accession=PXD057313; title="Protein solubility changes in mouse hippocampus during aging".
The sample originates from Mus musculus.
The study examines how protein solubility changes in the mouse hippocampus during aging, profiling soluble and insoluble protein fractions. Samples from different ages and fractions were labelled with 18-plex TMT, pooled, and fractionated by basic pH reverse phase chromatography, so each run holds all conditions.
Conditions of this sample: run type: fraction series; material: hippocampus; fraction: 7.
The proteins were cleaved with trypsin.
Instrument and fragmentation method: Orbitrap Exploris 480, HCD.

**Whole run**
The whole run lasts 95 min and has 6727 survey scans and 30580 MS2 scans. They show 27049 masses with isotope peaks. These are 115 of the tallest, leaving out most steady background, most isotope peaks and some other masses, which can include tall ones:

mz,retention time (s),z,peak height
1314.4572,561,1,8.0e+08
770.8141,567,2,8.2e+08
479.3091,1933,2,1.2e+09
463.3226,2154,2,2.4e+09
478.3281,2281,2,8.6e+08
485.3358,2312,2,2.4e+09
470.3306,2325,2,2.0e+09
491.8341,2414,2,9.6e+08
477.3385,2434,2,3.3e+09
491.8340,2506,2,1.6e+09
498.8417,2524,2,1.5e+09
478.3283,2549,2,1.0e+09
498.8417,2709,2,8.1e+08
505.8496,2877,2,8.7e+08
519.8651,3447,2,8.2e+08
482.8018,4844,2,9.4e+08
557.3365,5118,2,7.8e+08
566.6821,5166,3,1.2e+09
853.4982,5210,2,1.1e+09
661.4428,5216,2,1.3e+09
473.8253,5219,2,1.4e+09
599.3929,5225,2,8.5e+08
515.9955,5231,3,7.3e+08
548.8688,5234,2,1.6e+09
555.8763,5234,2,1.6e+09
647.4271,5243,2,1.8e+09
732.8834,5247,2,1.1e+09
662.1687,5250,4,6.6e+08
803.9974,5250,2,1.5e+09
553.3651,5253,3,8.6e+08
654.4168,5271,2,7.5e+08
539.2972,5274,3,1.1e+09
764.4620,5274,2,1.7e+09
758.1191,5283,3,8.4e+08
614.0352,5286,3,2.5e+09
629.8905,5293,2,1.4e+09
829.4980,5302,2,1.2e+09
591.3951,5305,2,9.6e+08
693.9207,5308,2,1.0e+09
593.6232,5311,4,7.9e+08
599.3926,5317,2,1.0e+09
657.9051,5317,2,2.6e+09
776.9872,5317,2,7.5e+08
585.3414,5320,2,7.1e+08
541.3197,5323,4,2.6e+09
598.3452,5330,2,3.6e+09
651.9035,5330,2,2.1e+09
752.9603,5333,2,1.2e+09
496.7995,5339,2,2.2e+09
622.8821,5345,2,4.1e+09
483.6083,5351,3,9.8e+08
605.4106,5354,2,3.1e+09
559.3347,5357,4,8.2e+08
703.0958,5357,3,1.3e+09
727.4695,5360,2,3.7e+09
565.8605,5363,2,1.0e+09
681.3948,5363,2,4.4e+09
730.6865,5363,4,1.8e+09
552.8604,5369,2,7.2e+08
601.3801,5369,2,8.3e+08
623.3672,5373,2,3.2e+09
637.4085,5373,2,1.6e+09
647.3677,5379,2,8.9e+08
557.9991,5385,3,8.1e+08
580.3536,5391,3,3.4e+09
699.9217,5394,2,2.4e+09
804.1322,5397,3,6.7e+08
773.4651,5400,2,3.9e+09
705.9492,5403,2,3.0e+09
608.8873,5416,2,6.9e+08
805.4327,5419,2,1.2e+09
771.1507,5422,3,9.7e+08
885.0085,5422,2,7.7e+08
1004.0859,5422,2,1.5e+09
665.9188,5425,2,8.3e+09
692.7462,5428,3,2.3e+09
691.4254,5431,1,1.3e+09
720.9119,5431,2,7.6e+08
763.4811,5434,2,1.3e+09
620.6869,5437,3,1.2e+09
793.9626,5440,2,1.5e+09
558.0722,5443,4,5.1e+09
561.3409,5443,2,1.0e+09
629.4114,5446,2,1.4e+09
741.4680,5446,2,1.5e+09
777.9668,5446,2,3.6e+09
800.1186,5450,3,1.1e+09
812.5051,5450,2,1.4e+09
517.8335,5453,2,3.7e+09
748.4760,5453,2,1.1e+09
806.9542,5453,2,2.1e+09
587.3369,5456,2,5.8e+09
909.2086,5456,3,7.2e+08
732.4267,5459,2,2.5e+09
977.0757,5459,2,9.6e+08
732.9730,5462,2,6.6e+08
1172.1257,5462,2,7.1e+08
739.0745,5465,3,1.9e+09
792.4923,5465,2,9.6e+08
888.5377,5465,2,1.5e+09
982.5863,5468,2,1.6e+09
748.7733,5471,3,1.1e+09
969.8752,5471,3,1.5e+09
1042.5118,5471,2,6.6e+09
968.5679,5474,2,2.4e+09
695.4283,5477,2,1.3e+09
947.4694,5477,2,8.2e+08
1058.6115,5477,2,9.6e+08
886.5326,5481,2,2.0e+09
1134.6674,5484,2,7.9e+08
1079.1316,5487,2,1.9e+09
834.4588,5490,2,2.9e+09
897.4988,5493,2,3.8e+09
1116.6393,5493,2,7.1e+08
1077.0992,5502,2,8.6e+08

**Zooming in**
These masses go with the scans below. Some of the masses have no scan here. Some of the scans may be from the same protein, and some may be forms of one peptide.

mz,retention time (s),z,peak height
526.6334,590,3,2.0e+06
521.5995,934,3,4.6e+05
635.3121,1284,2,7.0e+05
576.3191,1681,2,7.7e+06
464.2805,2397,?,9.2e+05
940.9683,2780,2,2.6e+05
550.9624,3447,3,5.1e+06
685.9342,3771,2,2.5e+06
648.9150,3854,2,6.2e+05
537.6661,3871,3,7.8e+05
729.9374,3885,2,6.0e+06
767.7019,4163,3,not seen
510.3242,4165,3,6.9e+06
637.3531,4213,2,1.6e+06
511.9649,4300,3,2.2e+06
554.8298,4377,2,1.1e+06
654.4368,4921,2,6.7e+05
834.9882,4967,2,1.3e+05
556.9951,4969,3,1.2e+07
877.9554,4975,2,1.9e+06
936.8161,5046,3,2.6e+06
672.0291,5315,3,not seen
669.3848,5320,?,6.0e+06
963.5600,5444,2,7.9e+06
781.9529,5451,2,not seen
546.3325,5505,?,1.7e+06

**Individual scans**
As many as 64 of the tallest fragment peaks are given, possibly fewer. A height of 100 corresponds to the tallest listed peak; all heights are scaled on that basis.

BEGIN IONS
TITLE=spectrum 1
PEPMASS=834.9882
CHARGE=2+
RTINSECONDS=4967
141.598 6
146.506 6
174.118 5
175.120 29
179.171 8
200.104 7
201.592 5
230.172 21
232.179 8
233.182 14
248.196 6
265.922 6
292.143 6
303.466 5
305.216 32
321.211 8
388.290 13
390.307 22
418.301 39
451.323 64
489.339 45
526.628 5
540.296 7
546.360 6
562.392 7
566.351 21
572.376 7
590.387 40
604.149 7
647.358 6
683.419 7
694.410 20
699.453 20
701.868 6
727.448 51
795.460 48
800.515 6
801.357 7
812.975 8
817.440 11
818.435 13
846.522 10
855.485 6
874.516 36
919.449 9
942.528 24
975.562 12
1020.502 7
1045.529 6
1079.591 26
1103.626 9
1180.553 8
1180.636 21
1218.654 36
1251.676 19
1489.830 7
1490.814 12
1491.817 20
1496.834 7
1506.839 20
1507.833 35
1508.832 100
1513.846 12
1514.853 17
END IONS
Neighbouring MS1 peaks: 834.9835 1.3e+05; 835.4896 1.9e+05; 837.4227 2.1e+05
Proposed peptides: {"[TMTpro]-LATHFTQDK[TMTpro]": 0.99}
Protein: Peroxisomal targeting signal 1 receptor (Pex5, O09012)
Annotated peaks: 305.22 cleaved tag, 390.31 a1, 418.30 b1, 451.32 y1, 489.34 b2, 540.30 y6(2+), 562.39 a3, 566.35 y2, 572.38 b3-H2O, 590.39 b3, 694.41 y3, 699.45 a4, 727.45 b4, 795.46 y4, 846.52 a5, 874.52 b5, 942.53 y5, 975.56 b6, 1079.59 y6, 1103.63 b7, 1180.64 y7, 1218.65 b8, 1251.68 y8

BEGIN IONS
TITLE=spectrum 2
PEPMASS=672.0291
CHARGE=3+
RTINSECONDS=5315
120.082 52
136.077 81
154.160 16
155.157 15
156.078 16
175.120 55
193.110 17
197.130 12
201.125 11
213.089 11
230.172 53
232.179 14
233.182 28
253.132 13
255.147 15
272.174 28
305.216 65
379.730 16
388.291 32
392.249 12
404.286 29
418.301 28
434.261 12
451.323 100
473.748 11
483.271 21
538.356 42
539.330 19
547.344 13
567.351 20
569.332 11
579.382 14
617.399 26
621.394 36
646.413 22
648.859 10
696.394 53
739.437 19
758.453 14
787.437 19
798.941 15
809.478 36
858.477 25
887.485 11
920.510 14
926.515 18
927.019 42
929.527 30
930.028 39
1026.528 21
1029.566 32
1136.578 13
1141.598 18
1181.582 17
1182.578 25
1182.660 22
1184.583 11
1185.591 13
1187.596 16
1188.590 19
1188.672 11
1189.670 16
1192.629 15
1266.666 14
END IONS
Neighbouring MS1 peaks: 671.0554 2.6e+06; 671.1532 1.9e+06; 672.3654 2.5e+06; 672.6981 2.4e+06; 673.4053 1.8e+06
Proposed peptides: {"[TMTpro]-VYEIYGYHM[Oxidation]SK[TMTpro]": 0.99}
Protein: Glucose 1,6-bisphosphate synthase (Pgm2l1, Q8CAA7)
Annotated peaks: 136.08 immonium Y, 305.22 cleaved tag, 404.29 b1, 451.32 y1, 538.36 y2, 567.35 b2, 621.39 y3-CH4SO, 696.39 b3, 758.45 y4-CH4SO, 809.48 b4, 1029.57 b6, 1141.60 y7-CH4SO, 1187.60 y7-H2O, 1188.59 y7-H2O iso1, 1192.63 b7

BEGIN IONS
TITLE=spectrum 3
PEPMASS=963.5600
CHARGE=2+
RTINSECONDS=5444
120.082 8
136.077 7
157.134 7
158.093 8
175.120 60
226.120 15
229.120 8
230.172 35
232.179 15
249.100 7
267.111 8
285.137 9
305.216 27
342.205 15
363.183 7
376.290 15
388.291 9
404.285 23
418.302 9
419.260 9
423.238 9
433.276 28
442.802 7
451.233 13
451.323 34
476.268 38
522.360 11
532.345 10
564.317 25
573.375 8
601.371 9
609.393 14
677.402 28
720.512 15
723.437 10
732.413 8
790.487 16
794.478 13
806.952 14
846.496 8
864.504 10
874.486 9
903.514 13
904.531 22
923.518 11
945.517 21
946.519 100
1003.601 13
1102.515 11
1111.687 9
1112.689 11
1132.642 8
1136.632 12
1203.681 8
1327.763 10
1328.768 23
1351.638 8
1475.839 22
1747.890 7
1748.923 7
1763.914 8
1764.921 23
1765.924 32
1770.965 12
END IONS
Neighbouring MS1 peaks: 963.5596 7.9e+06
Proposed peptides: {"[TMTpro]-QMLLNVEANSAK[TMTpro]": 0.99}
Protein: Fibronectin type III and SPRY domain-containing protein 1 (Fsd1, Q7TPM6)
Annotated peaks: 305.22 cleaved tag, 433.28 b1, 451.32 y1, 522.36 y2, 564.32 b2, 609.39 y3, 677.40 b3, 723.44 y4, 790.49 b4, 794.48 y5, 904.53 b5, 923.52 y6, 1003.60 b6, 1132.64 b7, 1136.63 y8, 1203.68 b8, 1475.84 y11-H2O

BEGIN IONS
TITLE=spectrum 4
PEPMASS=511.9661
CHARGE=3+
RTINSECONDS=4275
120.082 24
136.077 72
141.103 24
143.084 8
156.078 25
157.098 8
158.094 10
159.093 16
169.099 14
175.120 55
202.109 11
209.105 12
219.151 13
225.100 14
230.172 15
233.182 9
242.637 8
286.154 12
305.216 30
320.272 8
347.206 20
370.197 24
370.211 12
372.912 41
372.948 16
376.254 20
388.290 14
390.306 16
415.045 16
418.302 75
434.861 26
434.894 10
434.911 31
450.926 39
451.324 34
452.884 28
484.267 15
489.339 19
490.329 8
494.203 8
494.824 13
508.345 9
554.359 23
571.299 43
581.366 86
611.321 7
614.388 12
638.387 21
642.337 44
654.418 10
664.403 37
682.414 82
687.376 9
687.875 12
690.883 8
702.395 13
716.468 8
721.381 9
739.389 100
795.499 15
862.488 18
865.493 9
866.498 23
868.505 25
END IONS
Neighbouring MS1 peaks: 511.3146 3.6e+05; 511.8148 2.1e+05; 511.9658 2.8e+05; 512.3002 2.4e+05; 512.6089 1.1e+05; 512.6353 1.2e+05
Proposed peptides: {"[TMTpro]-LYTLPASHATR": 0.99}
Protein: Tuberin (Tsc2, Q61037)
Annotated peaks: 136.08 immonium Y, 141.10 internal-PA-CO, 158.09 y1-NH3, 169.10 internal-PA, 175.12 y1, 209.11 internal-HA, 225.10 internal-SH, 242.64 y4(2+), 286.15 y5(2+), 305.22 cleaved tag, 347.21 y3, 370.20 y7(2+), 390.31 a1, 418.30 b1, 484.27 y4, 571.30 y5, 581.37 b2, 642.34 y6, 654.42 a3, 664.40 b3-H2O, 682.41 b3, 721.38 y7-H2O, 739.39 y7, 795.50 b4

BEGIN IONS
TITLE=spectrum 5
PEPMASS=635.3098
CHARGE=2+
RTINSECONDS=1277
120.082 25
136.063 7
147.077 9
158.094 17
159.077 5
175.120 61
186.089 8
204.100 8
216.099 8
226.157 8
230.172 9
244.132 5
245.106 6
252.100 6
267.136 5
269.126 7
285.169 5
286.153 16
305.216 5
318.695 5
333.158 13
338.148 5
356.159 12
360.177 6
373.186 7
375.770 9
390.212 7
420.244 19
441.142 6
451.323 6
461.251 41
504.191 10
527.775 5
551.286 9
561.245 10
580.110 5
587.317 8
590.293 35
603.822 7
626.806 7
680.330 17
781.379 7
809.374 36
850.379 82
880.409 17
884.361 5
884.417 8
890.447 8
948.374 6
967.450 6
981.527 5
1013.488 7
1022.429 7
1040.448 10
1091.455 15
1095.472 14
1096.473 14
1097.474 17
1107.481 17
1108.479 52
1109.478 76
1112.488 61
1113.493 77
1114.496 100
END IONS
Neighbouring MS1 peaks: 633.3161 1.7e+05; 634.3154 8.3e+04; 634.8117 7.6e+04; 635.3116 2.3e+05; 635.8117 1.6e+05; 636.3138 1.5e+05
Proposed peptides: {"[TMTpro]-DMEEASQR": 0.99}
Protein: Cyclin-dependent kinase inhibitor 1B (Cdkn1b, P46414)
Annotated peaks: 158.09 y1-NH3, 175.12 y1, 285.17 y2-H2O, 286.15 y2-NH3, 305.22 cleaved tag, 373.19 y3-NH3, 390.21 y3, 420.24 b1, 461.25 y4, 551.29 b2, 590.29 y5, 680.33 b3, 781.38 a4, 809.37 b4, 850.38 y7, 880.41 b5, 967.45 b6

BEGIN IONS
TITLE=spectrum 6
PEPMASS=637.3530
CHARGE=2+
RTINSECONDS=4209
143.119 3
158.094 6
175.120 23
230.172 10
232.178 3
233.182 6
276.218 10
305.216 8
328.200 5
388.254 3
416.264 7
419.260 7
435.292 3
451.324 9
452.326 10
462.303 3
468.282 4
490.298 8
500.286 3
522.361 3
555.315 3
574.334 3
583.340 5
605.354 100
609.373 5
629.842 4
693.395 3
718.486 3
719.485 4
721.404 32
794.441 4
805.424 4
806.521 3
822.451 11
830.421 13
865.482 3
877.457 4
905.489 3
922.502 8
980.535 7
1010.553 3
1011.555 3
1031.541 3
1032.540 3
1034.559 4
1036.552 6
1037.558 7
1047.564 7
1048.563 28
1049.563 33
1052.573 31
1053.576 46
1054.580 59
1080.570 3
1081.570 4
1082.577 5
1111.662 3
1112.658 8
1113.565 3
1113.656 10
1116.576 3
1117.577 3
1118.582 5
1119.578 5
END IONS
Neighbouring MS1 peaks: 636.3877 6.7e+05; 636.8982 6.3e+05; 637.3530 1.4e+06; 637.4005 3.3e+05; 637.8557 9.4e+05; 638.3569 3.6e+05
Proposed peptides: {"[TMTpro]-M[Oxidation]TFGTAGLR": 0.99}
Protein: Glucose 1,6-bisphosphate synthase (Pgm2l1, Q8CAA7)
Annotated peaks: 158.09 y1-NH3, 175.12 y1, 305.22 cleaved tag, 328.20 y3-NH3, 416.26 y4, 500.29 y5-NH3, 574.33 y6, 605.35 precursor-CH4SO(2+), 693.40 b4-CH4SO, 721.40 y7, 794.44 b5-CH4SO, 805.42 y8-NH3, 822.45 y8, 865.48 b6-CH4SO, 922.50 b7-CH4SO, 1081.57 b8-H2O, 1082.58 b8-H2O iso1

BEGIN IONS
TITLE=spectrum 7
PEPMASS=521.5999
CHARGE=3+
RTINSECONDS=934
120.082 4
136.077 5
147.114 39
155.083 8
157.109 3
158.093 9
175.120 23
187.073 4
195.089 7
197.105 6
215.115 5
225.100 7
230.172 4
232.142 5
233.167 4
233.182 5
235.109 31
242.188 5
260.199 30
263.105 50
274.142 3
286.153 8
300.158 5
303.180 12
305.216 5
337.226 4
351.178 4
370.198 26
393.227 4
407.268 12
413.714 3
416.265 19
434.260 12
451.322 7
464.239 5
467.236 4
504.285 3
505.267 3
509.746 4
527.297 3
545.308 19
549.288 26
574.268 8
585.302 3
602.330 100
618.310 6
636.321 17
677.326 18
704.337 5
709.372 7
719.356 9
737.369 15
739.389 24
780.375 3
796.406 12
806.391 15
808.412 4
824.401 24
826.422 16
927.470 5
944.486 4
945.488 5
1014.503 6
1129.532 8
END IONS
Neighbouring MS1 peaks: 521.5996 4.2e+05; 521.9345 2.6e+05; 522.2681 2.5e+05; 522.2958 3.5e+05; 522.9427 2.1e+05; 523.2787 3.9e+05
Proposed peptides: {"[TMTpro]-EDSTSHGEIAGR": 0.99}
Protein: Zinc finger protein with KRAB and SCAN domains 1 (Zkscan1, Q8BGS3)
Annotated peaks: 157.11 y1-H2O, 158.09 y1-NH3, 175.12 y1, 187.07 internal-GE, 195.09 internal-HG, 197.11 internal-SH-CO, 215.12 y2-NH3, 225.10 internal-SH, 232.14 y2, 286.15 y3-NH3, 300.16 internal-GEI, 303.18 y3, 305.22 cleaved tag, 370.20 y7(2+), 413.71 y8(2+), 416.27 y4, 434.26 b1, 464.24 y9(2+), 509.75 b7(2+), 527.30 y5-H2O, 545.31 y5, 549.29 b2, 574.27 b8(2+), 585.30 y6-NH3, 602.33 y6, 618.31 b3-H2O, 636.32 b3, 709.37 a4, 719.36 b4-H2O, 737.37 b4, 739.39 y7, 796.41 a5, 806.39 b5-H2O, 808.41 y8-H2O, 824.40 b5, 826.42 y8, 927.47 y9, 1014.50 y10, 1129.53 y11

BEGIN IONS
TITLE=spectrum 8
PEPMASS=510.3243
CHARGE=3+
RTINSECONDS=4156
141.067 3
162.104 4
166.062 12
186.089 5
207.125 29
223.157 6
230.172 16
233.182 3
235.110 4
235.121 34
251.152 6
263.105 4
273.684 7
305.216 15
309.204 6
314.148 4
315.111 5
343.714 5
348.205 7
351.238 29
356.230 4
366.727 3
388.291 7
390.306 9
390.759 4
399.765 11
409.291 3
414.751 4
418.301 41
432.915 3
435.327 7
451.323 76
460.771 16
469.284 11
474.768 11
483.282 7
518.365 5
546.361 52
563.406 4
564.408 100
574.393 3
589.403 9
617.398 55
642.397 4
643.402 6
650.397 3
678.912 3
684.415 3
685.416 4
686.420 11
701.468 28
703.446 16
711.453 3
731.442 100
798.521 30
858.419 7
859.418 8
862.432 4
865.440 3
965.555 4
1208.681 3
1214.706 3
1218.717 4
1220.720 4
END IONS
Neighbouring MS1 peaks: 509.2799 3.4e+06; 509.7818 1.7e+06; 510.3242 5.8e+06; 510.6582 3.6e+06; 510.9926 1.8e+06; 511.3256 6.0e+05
Proposed peptides: {"[TMTpro]-LQANPHLK[TMTpro]": 0.99}
Protein: Aminoacylase-1 (Acy1, Q99JW2)
Annotated peaks: 186.09 internal-AN, 207.13 internal-PH-CO, 223.16 internal-HL-CO, 235.12 internal-PH, 251.15 internal-HL, 305.22 cleaved tag, 314.15 internal-QAN, 348.21 internal-PHL, 351.24 y3(2+), 390.31 a1, 399.77 y4(2+), 418.30 b1, 451.32 y1, 474.77 b6-NH3(2+), 483.28 b6(2+), 518.37 a2, 546.36 b2, 564.41 y2, 589.40 a3, 617.40 b3, 701.47 y3, 703.45 a4, 731.44 b4, 798.52 y4, 965.56 b6

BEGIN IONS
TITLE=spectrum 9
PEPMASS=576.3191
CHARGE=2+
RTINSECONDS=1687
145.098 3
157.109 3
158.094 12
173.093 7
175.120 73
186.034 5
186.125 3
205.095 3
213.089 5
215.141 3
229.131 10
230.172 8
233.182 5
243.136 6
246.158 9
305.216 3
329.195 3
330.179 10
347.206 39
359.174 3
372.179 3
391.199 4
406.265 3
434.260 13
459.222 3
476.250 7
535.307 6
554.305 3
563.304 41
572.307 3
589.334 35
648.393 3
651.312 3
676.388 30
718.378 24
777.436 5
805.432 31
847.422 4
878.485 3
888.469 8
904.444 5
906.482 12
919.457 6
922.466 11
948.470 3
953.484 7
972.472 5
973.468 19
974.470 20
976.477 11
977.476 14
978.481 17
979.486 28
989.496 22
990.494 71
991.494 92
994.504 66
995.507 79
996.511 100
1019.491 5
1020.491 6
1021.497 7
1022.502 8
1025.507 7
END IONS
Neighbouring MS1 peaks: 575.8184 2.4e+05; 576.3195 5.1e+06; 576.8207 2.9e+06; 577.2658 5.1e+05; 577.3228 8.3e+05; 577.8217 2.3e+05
Proposed peptides: {"[TMTpro]-EEIETAR": 0.99}
Protein: KIF-binding protein (Kifbp, Q6ZPU9)
Annotated peaks: 157.11 y1-H2O, 158.09 y1-NH3, 175.12 y1, 229.13 y2-NH3, 246.16 y2, 305.22 cleaved tag, 329.20 y3-H2O, 330.18 y3-NH3, 347.21 y3, 372.18 internal-EIE, 406.27 a1, 434.26 b1, 459.22 y4-NH3, 476.25 y4, 535.31 a2, 563.30 b2, 572.31 y5-NH3, 589.33 y5, 648.39 a3, 676.39 b3, 718.38 y6, 777.44 a4, 805.43 b4, 878.49 a5, 888.47 b5-H2O, 906.48 b5

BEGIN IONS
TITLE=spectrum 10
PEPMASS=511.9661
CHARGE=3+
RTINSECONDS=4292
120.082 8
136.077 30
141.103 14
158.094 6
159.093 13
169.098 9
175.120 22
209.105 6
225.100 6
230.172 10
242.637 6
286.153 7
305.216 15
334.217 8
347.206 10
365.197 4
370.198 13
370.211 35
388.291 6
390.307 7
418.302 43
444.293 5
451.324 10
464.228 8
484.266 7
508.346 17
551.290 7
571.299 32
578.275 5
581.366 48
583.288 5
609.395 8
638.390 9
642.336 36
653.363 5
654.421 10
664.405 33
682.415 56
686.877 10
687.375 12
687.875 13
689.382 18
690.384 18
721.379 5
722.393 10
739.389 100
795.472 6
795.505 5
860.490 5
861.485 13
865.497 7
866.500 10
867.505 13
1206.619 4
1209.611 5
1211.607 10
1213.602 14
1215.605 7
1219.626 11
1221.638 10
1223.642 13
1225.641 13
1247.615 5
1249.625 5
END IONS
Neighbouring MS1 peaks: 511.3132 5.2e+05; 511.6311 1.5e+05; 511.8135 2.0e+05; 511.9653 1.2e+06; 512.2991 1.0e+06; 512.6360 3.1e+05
Same precursor as scan 4 and at about the same time. Recurring here: scan 4's y3, y4, y4(2+), y5, y5(2+), y6, y7 and y7(2+).
Proposed peptides: {"[TMTpro]-LYTLPASHATR": 0.99}
Protein: Tuberin (Tsc2, Q61037)
Annotated peaks: 136.08 immonium Y, 141.10 internal-PA-CO, 158.09 y1-NH3, 169.10 internal-PA, 175.12 y1, 209.11 internal-HA, 225.10 internal-SH, 242.64 y4(2+), 286.15 y5(2+), 305.22 cleaved tag, 347.21 y3, 370.20 y7(2+), 390.31 a1, 418.30 b1, 464.23 internal-PASHA, 484.27 y4, 571.30 y5, 581.37 b2, 642.34 y6, 654.42 a3, 664.41 b3-H2O, 682.42 b3, 721.38 y7-H2O, 739.39 y7, 795.51 b4

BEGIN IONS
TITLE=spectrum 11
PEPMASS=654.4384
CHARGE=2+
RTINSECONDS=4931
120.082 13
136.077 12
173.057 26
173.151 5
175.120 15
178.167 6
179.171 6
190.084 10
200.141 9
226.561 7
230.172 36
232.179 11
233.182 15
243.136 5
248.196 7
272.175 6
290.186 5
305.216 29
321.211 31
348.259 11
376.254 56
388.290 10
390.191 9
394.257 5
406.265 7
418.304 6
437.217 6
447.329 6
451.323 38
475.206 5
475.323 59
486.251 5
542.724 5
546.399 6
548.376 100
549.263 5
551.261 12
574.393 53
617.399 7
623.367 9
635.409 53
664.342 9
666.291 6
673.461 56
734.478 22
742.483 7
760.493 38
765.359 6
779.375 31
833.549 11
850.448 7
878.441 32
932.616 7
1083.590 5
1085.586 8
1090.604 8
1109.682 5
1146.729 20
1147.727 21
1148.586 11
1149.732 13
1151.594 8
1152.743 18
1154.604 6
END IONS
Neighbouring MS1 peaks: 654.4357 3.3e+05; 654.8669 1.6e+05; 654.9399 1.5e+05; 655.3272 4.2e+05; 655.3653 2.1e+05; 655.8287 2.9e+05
Proposed peptides: {"[TMTpro]-AVVVSPK[TMTpro]": 0.99}
Protein: Cyclin-K (Ccnk, O88874)
Annotated peaks: 305.22 cleaved tag, 348.26 a1, 376.25 b1, 447.33 a2, 451.32 y1, 475.32 b2, 546.40 a3, 548.38 y2, 574.39 b3, 617.40 y3-H2O, 635.41 y3, 673.46 b4, 734.48 y4, 742.48 b5-H2O, 760.49 b5, 833.55 y5, 932.62 y6

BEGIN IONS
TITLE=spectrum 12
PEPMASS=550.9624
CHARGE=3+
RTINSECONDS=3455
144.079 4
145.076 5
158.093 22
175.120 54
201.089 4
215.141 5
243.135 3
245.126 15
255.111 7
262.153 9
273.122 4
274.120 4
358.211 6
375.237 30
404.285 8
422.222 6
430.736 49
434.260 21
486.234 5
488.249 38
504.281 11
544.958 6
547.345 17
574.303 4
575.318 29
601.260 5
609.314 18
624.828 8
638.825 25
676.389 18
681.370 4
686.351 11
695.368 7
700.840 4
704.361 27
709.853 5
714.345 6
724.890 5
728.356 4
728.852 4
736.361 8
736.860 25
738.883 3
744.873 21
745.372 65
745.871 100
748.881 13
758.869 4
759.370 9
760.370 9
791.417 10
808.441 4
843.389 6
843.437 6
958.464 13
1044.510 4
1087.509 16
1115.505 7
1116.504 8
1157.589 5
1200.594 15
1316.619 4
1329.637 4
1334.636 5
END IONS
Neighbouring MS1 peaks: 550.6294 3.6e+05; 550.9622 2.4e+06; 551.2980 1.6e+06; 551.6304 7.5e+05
Proposed peptides: {"[TMTpro]-ELEDREAELSR": 0.99}
Protein: MICOS complex subunit Mic25 (Chchd6, Q91VN4)
Annotated peaks: 158.09 y1-NH3, 175.12 y1, 201.09 internal-EA, 215.14 internal-LE-CO, 243.14 internal-LE, 245.13 y2-NH3, 262.15 y2, 358.21 y3-NH3, 375.24 y3, 422.22 y7-NH3(2+), 430.74 y7(2+), 434.26 b1, 486.23 internal-REAE, 488.25 y8(2+), 504.28 y4, 544.96 precursor-H2O(3+), 547.35 b2, 574.30 b7(2+), 575.32 y5, 609.31 y10(2+), 638.83 b8(2+), 676.39 b3, 686.35 y6-H2O, 695.37 b9(2+), 704.36 y6, 738.88 b10(2+), 791.42 b4, 843.44 y7-NH3, 958.46 y8-NH3, 1087.51 y9-NH3, 1200.59 y10-NH3

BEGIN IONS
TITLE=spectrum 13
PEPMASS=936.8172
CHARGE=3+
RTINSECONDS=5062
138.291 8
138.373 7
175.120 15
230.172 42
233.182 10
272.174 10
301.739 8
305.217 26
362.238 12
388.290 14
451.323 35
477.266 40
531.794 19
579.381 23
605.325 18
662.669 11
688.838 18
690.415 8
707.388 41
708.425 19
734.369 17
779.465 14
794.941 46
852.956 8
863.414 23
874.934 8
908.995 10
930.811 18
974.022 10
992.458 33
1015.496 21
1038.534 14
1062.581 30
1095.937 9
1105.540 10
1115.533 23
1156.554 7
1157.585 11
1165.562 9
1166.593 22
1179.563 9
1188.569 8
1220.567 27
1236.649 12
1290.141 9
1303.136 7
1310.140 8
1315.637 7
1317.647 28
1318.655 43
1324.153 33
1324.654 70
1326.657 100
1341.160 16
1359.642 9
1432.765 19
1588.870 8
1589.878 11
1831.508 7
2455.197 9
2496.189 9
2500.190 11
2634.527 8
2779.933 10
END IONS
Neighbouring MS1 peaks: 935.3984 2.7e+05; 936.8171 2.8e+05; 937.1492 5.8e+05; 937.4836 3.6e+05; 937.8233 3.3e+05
Proposed peptides: {"[TMTpro]-GDQEEELDRPVSSPGEAEQK[TMTpro]": 0.99}
Protein: Zinc finger ZZ-type and EF-hand domain-containing protein 1 (Zzef1, Q5SSH7)
Annotated peaks: 305.22 cleaved tag, 362.24 b1, 451.32 y1, 477.27 b2, 531.79 y7(2+), 579.38 y2, 605.33 b3, 688.84 b9(2+), 690.42 y3-H2O, 708.43 y3, 734.37 b4, 779.47 y4, 794.94 y12(2+), 863.41 b5, 909.00 y14(2+), 930.81 precursor-H2O(3+), 992.46 b6, 1015.50 b16(2+), 1062.58 y7, 1105.54 b7, 1115.53 b18(2+), 1157.59 y18-H2O(2+), 1166.59 y18(2+), 1179.56 b19(2+), 1220.57 b8, 1236.65 y9, 1359.64 b9-NH3, 1432.77 y11, 1588.87 y12, 1589.88 y12 iso1

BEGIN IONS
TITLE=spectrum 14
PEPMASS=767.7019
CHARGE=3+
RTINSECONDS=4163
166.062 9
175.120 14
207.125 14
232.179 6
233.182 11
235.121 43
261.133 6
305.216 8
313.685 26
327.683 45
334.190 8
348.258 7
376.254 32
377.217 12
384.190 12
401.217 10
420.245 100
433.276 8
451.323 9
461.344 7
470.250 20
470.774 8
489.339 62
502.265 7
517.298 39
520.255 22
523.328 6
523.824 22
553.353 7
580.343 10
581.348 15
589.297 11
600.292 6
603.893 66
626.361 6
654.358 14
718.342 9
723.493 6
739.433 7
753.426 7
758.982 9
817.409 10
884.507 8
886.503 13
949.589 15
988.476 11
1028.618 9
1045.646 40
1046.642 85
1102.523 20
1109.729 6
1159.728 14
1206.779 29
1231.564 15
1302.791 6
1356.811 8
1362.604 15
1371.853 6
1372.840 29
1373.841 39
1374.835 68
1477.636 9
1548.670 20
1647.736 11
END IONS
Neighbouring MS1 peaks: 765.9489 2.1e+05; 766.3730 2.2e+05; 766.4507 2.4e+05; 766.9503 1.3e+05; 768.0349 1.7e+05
Proposed peptides: {"[TMTpro]-DPHVADMENGNVESTPER": 0.99}
Protein: A-kinase anchor protein 6 (Akap6, Q2VEB4)
Annotated peaks: 175.12 y1, 305.22 cleaved tag, 327.68 b3(2+), 334.19 internal-PHV, 377.22 b4(2+), 384.19 y3-NH3, 401.22 y3, 420.25 b1, 470.25 b6(2+), 502.27 y4, 517.30 b2, 520.26 internal-PHVAD, 589.30 y5, 600.29 b8(2+), 626.36 a3, 654.36 b3, 718.34 y6, 753.43 b4, 817.41 y7, 988.48 y9, 1102.52 y10, 1231.56 y11, 1362.60 y12, 1477.64 y13, 1548.67 y14, 1647.74 y15

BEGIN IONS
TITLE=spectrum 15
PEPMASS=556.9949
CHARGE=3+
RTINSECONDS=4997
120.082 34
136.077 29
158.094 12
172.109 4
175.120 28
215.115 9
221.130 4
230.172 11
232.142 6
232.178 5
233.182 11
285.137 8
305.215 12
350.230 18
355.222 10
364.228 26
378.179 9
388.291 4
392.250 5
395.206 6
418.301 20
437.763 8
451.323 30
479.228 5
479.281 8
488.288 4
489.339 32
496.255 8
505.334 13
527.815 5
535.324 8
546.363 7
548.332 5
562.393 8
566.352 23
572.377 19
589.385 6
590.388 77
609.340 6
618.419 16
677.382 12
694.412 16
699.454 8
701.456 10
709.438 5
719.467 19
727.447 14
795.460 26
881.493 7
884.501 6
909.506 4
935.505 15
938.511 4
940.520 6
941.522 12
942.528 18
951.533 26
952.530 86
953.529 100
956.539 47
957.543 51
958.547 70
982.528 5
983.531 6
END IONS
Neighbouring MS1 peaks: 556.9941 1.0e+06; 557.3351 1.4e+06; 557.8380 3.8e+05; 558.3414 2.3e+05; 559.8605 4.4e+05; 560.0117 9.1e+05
The same neutral mass as scan 1, at another charge and at about the same time. Shared peaks include that scan's b2, b3, b4, y1, y2, y3, y4 and y5.
Proposed peptides: {"[TMTpro]-LATHFTQDK[TMTpro]": 0.99}
Protein: Peroxisomal targeting signal 1 receptor (Pex5, O09012)
Annotated peaks: 120.08 immonium F, 305.22 cleaved tag, 355.22 b4-H2O(2+), 364.23 b4(2+), 418.30 b1, 437.76 b5(2+), 451.32 y1, 479.28 b6-H2O(2+), 488.29 b6(2+), 489.34 b2, 562.39 a3, 566.35 y2, 572.38 b3-H2O, 590.39 b3, 677.38 y3-NH3, 694.41 y3, 699.45 a4, 709.44 b4-H2O, 727.45 b4, 795.46 y4, 942.53 y5
Looks chimeric with: [TMTpro]-SLLTYGR (2+, m/z 557.34): 175.12 y1, 232.14 y2, 395.21 y3, 496.26 y4, 505.33 b2, 609.34 y5, 618.42 b3, 719.47 b4

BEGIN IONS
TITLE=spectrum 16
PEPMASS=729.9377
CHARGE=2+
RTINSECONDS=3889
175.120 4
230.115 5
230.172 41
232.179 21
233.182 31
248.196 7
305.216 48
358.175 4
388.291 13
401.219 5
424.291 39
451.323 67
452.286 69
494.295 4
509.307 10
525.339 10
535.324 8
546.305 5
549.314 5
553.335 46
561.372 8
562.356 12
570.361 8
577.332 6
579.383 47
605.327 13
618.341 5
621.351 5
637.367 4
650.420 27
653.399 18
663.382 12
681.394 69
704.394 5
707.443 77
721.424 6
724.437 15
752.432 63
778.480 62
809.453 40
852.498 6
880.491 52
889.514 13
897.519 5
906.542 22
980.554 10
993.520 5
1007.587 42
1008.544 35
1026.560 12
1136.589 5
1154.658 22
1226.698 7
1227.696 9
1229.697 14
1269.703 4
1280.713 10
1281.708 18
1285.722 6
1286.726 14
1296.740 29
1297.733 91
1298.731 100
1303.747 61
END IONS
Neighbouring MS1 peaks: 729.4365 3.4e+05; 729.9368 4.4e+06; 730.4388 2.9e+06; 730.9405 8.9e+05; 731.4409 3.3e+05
Proposed peptides: {"[TMTpro]-FTQAGAQK[TMTpro]": 0.99}
Protein: Zinc finger protein 638 (Znf638, Q61464)
Annotated peaks: 230.12 internal-TQ, 305.22 cleaved tag, 358.18 internal-TQAG, 424.29 a1, 451.32 y1, 452.29 b1, 525.34 a2, 535.32 b2-H2O, 553.34 b2, 561.37 y2-H2O, 562.36 y2-NH3, 579.38 y2, 650.42 y3, 653.40 a3, 663.38 b3-H2O, 681.39 b3, 707.44 y4, 721.42 precursor-NH3(2+), 724.44 a4, 752.43 b4, 778.48 y5, 809.45 b5, 852.50 a6, 880.49 b6, 889.51 y6-NH3, 906.54 y6, 980.55 a7, 1007.59 y7, 1008.54 b7

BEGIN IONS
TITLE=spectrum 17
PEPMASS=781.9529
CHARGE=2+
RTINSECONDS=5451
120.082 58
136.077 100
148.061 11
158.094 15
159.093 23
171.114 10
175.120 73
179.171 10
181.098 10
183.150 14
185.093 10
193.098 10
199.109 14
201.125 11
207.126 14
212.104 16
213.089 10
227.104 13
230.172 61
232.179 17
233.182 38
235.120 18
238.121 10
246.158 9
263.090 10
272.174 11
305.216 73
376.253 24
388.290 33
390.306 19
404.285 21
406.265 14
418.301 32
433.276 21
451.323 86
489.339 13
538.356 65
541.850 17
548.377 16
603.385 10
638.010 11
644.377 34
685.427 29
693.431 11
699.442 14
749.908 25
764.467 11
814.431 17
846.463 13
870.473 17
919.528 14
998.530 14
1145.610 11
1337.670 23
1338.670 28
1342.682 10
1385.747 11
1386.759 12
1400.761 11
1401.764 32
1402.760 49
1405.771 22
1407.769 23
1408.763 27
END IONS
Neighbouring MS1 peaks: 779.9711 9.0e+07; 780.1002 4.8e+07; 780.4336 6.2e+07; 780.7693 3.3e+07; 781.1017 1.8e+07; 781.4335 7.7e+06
Proposed peptides: {"[TMTpro]-LFGAPEPSTIAR": 0.80, "other": 0.20}
Protein: La-related protein 1 (Larp1, Q6ZQ58), if the peptide is right
Annotated peaks: 120.08 immonium F, 158.09 y1-NH3, 175.12 y1, 246.16 y2, 305.22 cleaved tag, 390.31 a1, 418.30 b1, 644.38 y6, 693.43 b4, 870.47 y8, 919.53 b6, 998.53 y10, 1145.61 y11

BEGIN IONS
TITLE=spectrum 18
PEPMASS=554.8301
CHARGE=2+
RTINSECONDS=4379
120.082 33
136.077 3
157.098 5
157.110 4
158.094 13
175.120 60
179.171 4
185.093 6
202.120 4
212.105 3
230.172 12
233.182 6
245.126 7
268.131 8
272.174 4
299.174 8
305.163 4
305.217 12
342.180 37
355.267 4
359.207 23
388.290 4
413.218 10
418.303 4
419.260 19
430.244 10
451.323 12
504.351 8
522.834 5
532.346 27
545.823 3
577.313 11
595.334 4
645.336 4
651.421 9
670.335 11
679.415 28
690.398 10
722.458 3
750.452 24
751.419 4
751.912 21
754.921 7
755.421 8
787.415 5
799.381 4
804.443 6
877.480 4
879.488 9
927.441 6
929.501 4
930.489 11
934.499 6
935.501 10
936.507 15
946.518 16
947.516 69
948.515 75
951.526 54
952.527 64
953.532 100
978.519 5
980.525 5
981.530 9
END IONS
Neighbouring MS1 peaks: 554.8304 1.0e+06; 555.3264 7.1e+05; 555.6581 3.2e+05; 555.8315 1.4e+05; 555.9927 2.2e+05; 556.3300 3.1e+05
Proposed peptides: {"[TMTpro]-NLFAPSR": 0.95}
Protein: Phosphatidate phosphatase LPIN2 (Lpin2, Q99PI5)
Annotated peaks: 120.08 immonium F, 157.11 y1-H2O, 158.09 y1-NH3, 175.12 y1, 245.13 y2-NH3, 305.22 cleaved tag, 342.18 y3-NH3, 359.21 y3, 413.22 y4-NH3, 419.26 b1, 430.24 y4, 504.35 a2, 532.35 b2, 545.82 precursor-H2O(2+), 577.31 y5, 651.42 a3, 679.42 b3, 690.40 y6, 722.46 a4, 750.45 b4

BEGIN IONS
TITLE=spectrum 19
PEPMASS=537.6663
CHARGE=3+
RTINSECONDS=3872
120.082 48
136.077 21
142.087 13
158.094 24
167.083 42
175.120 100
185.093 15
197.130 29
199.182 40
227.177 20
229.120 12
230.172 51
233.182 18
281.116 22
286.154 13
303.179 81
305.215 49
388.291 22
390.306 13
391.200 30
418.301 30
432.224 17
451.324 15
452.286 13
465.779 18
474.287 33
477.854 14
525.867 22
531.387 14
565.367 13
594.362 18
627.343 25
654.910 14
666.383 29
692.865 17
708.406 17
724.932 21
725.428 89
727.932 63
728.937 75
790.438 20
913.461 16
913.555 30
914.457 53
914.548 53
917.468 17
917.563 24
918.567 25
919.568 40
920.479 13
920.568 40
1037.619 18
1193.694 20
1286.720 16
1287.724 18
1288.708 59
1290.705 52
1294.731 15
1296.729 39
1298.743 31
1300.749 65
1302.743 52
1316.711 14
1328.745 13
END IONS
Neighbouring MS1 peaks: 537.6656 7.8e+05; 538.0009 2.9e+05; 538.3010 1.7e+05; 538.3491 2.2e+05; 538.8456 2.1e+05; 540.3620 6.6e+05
Proposed peptides: {"[TMTpro]-ILSK[TMTpro]EEQR": 0.99}
Protein: Mitochondrial inner membrane m-AAA protease component paraplegin (Spg7, Q3ULF4)
Annotated peaks: 158.09 y1-NH3, 175.12 y1, 286.15 y2-NH3, 303.18 y2, 305.22 cleaved tag, 390.31 a1, 418.30 b1, 432.22 y3, 525.87 b4(2+), 531.39 b2, 654.91 b6(2+), 1193.69 y7

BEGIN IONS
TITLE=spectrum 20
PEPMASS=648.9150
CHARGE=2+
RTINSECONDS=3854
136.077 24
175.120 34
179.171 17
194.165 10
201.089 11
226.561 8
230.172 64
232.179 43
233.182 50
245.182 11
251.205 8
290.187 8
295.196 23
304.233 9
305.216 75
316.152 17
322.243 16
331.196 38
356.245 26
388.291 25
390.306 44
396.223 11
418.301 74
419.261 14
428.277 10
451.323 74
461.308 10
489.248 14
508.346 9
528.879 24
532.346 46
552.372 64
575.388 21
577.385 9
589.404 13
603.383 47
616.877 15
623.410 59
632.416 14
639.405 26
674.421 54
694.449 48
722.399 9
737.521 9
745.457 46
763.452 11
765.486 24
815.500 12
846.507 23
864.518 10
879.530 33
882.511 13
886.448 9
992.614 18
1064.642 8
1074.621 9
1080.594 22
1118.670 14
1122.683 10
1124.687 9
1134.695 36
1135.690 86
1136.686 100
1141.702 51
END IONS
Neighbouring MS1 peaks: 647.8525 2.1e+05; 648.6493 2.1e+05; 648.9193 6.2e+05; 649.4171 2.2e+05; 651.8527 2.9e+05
Proposed peptides: {"[TMTpro]-LNAAATK[TMTpro]": 0.99}
Protein: Centrosomal protein of 97 kDa (Cep97, Q9CZ62)
Annotated peaks: 305.22 cleaved tag, 390.31 a1, 418.30 b1, 451.32 y1, 532.35 b2, 552.37 y2, 575.39 a3, 603.38 b3, 623.41 y3, 674.42 b4, 694.45 y4, 745.46 b5, 765.49 y5, 846.51 b6, 879.53 y6

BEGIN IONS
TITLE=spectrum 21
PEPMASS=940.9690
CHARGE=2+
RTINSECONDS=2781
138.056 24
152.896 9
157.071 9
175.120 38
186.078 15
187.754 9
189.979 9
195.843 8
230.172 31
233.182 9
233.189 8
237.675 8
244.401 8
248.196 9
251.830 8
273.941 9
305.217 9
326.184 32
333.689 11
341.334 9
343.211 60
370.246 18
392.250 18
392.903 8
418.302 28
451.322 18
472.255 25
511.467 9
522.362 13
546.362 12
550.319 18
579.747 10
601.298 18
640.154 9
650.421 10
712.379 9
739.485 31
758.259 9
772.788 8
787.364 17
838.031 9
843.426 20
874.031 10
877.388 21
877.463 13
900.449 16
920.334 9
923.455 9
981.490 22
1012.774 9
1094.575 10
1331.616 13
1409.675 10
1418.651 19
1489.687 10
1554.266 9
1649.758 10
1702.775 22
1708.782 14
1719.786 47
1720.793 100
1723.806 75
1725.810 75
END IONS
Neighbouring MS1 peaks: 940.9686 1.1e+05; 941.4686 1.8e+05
Proposed peptides: {"[TMTpro]-SASSSQELGEEEPAR": 0.99}
Protein: Protein Shroom1 (Shroom1, Q5SX79)
Annotated peaks: 175.12 y1, 305.22 cleaved tag, 326.18 y3-NH3, 343.21 y3, 392.25 b1, 472.26 y4, 550.32 b3, 601.30 y5, 787.36 y7, 900.45 y8, 981.49 b7, 1094.58 b8, 1331.62 y12, 1409.68 b11, 1418.65 y13, 1489.69 y14

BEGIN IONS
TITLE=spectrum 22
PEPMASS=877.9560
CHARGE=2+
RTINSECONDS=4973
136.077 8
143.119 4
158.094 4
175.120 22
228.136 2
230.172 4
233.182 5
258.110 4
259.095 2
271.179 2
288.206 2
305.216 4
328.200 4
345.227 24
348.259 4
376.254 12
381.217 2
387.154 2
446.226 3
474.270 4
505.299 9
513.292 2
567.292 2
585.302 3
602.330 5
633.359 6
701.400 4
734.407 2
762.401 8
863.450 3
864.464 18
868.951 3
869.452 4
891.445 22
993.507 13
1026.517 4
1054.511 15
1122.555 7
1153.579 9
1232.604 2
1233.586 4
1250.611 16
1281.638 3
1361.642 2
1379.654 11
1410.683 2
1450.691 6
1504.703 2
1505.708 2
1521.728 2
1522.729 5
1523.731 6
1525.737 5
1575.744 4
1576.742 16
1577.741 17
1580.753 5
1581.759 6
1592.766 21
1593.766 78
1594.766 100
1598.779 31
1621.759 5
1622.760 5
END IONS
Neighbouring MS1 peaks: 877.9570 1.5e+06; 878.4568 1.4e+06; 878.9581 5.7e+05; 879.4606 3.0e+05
Proposed peptides: {"[TMTpro]-AEQEEYVQEGIR": 0.99}
Protein: Unconventional myosin-If (Myo1f, P70248) (or a close relative)
Annotated peaks: 136.08 immonium Y, 158.09 y1-NH3, 175.12 y1, 228.14 internal-VQ, 258.11 internal-EQ, 259.10 internal-EE, 271.18 y2-NH3, 288.21 y2, 305.22 cleaved tag, 328.20 y3-NH3, 345.23 y3, 348.26 a1, 376.25 b1, 387.15 internal-EQE, 474.27 y4, 505.30 b2, 585.30 y5-NH3, 602.33 y5, 633.36 b3, 701.40 y6, 734.41 a4, 762.40 b4, 863.45 a5, 864.46 y7, 868.95 precursor-H2O(2+), 869.45 precursor-H2O(2+) iso1, 891.45 b5, 993.51 y8, 1026.52 a6, 1054.51 b6, 1122.56 y9, 1153.58 b7, 1232.60 y10-H2O, 1233.59 y10-NH3, 1250.61 y10, 1281.64 b8, 1361.64 y11-H2O, 1379.65 y11, 1410.68 b9

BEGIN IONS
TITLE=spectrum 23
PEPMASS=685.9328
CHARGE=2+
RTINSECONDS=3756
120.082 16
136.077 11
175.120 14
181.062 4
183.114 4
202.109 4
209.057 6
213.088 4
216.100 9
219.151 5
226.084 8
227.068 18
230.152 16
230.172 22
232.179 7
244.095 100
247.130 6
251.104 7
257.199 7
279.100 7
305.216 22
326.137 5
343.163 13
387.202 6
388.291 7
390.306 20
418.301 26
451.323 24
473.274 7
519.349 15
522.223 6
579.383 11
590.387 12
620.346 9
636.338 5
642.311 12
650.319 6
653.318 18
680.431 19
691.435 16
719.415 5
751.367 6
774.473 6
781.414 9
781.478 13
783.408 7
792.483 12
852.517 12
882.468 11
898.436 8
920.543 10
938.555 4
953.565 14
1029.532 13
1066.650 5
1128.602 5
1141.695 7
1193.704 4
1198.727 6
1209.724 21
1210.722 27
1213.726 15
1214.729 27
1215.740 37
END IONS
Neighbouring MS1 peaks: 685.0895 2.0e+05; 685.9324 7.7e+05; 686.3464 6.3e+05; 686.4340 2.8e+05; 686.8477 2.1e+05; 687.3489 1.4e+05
Proposed peptides: {"[TMTpro]-LTATTQK[TMTpro]": 0.99}
Protein: Nucleoprotein TPR (Tpr, F6ZDS4)
Annotated peaks: 305.22 cleaved tag, 390.31 a1, 418.30 b1, 451.32 y1, 519.35 b2, 579.38 y2, 590.39 b3, 680.43 y3, 691.44 b4, 774.47 b5-H2O, 781.48 y4, 792.48 b5, 852.52 y5, 920.54 b6, 953.57 y6

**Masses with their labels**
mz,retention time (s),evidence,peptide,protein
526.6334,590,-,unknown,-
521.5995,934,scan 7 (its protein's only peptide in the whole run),[TMTpro]-EDSTSHGEIAGR,Zkscan1 (rests on one peptide)
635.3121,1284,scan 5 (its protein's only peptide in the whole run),[TMTpro]-DMEEASQR,Cdkn1b (rests on one peptide)
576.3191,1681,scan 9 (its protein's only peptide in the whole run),[TMTpro]-EEIETAR,Kifbp (rests on one peptide)
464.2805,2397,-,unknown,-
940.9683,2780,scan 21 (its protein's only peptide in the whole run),[TMTpro]-SASSSQELGEEEPAR,Shroom1 (rests on one peptide)
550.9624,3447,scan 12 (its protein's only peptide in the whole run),[TMTpro]-ELEDREAELSR,Chchd6 (rests on one peptide)
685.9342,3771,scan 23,[TMTpro]-LTATTQK[TMTpro],Tpr
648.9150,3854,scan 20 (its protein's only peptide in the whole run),[TMTpro]-LNAAATK[TMTpro],Cep97 (rests on one peptide)
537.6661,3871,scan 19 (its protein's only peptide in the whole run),[TMTpro]-ILSK[TMTpro]EEQR,Spg7 (rests on one peptide)
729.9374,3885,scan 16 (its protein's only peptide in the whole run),[TMTpro]-FTQAGAQK[TMTpro],Znf638 (rests on one peptide)
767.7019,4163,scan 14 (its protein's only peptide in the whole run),[TMTpro]-DPHVADMENGNVESTPER,Akap6 (rests on one peptide)
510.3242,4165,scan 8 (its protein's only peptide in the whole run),[TMTpro]-LQANPHLK[TMTpro],Acy1 (rests on one peptide)
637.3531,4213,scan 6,[TMTpro]-M[Oxidation]TFGTAGLR,Pgm2l1
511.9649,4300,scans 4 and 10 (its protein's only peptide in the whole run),[TMTpro]-LYTLPASHATR,Tsc2 (rests on one peptide)
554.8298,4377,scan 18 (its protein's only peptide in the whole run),[TMTpro]-NLFAPSR,Lpin2 (rests on one peptide)
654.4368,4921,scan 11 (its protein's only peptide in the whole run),[TMTpro]-AVVVSPK[TMTpro],Ccnk (rests on one peptide)
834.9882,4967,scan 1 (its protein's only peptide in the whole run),[TMTpro]-LATHFTQDK[TMTpro],Pex5 (rests on one peptide)
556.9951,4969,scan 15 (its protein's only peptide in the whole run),[TMTpro]-LATHFTQDK[TMTpro],Pex5 (rests on one peptide)
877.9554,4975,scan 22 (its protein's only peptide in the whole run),[TMTpro]-AEQEEYVQEGIR,Myo1f (or a close relative) (rests on one peptide)
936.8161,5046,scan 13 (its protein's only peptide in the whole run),[TMTpro]-GDQEEELDRPVSSPGEAEQK[TMTpro],Zzef1 (rests on one peptide)
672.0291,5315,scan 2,[TMTpro]-VYEIYGYHM[Oxidation]SK[TMTpro],Pgm2l1
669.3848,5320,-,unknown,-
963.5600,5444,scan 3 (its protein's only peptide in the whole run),[TMTpro]-QMLLNVEANSAK[TMTpro],Fsd1 (rests on one peptide)
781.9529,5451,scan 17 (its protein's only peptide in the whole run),[TMTpro]-LFGAPEPSTIAR (uncertain),"Larp1, if the peptide is right (rests on one peptide)"
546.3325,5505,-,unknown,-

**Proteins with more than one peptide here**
- Scans 2 and 6: 2 peptides of Glucose 1,6-bisphosphate synthase (Pgm2l1, Q8CAA7). These scans cover residues 65-73 and 477-487 of its 621 residues.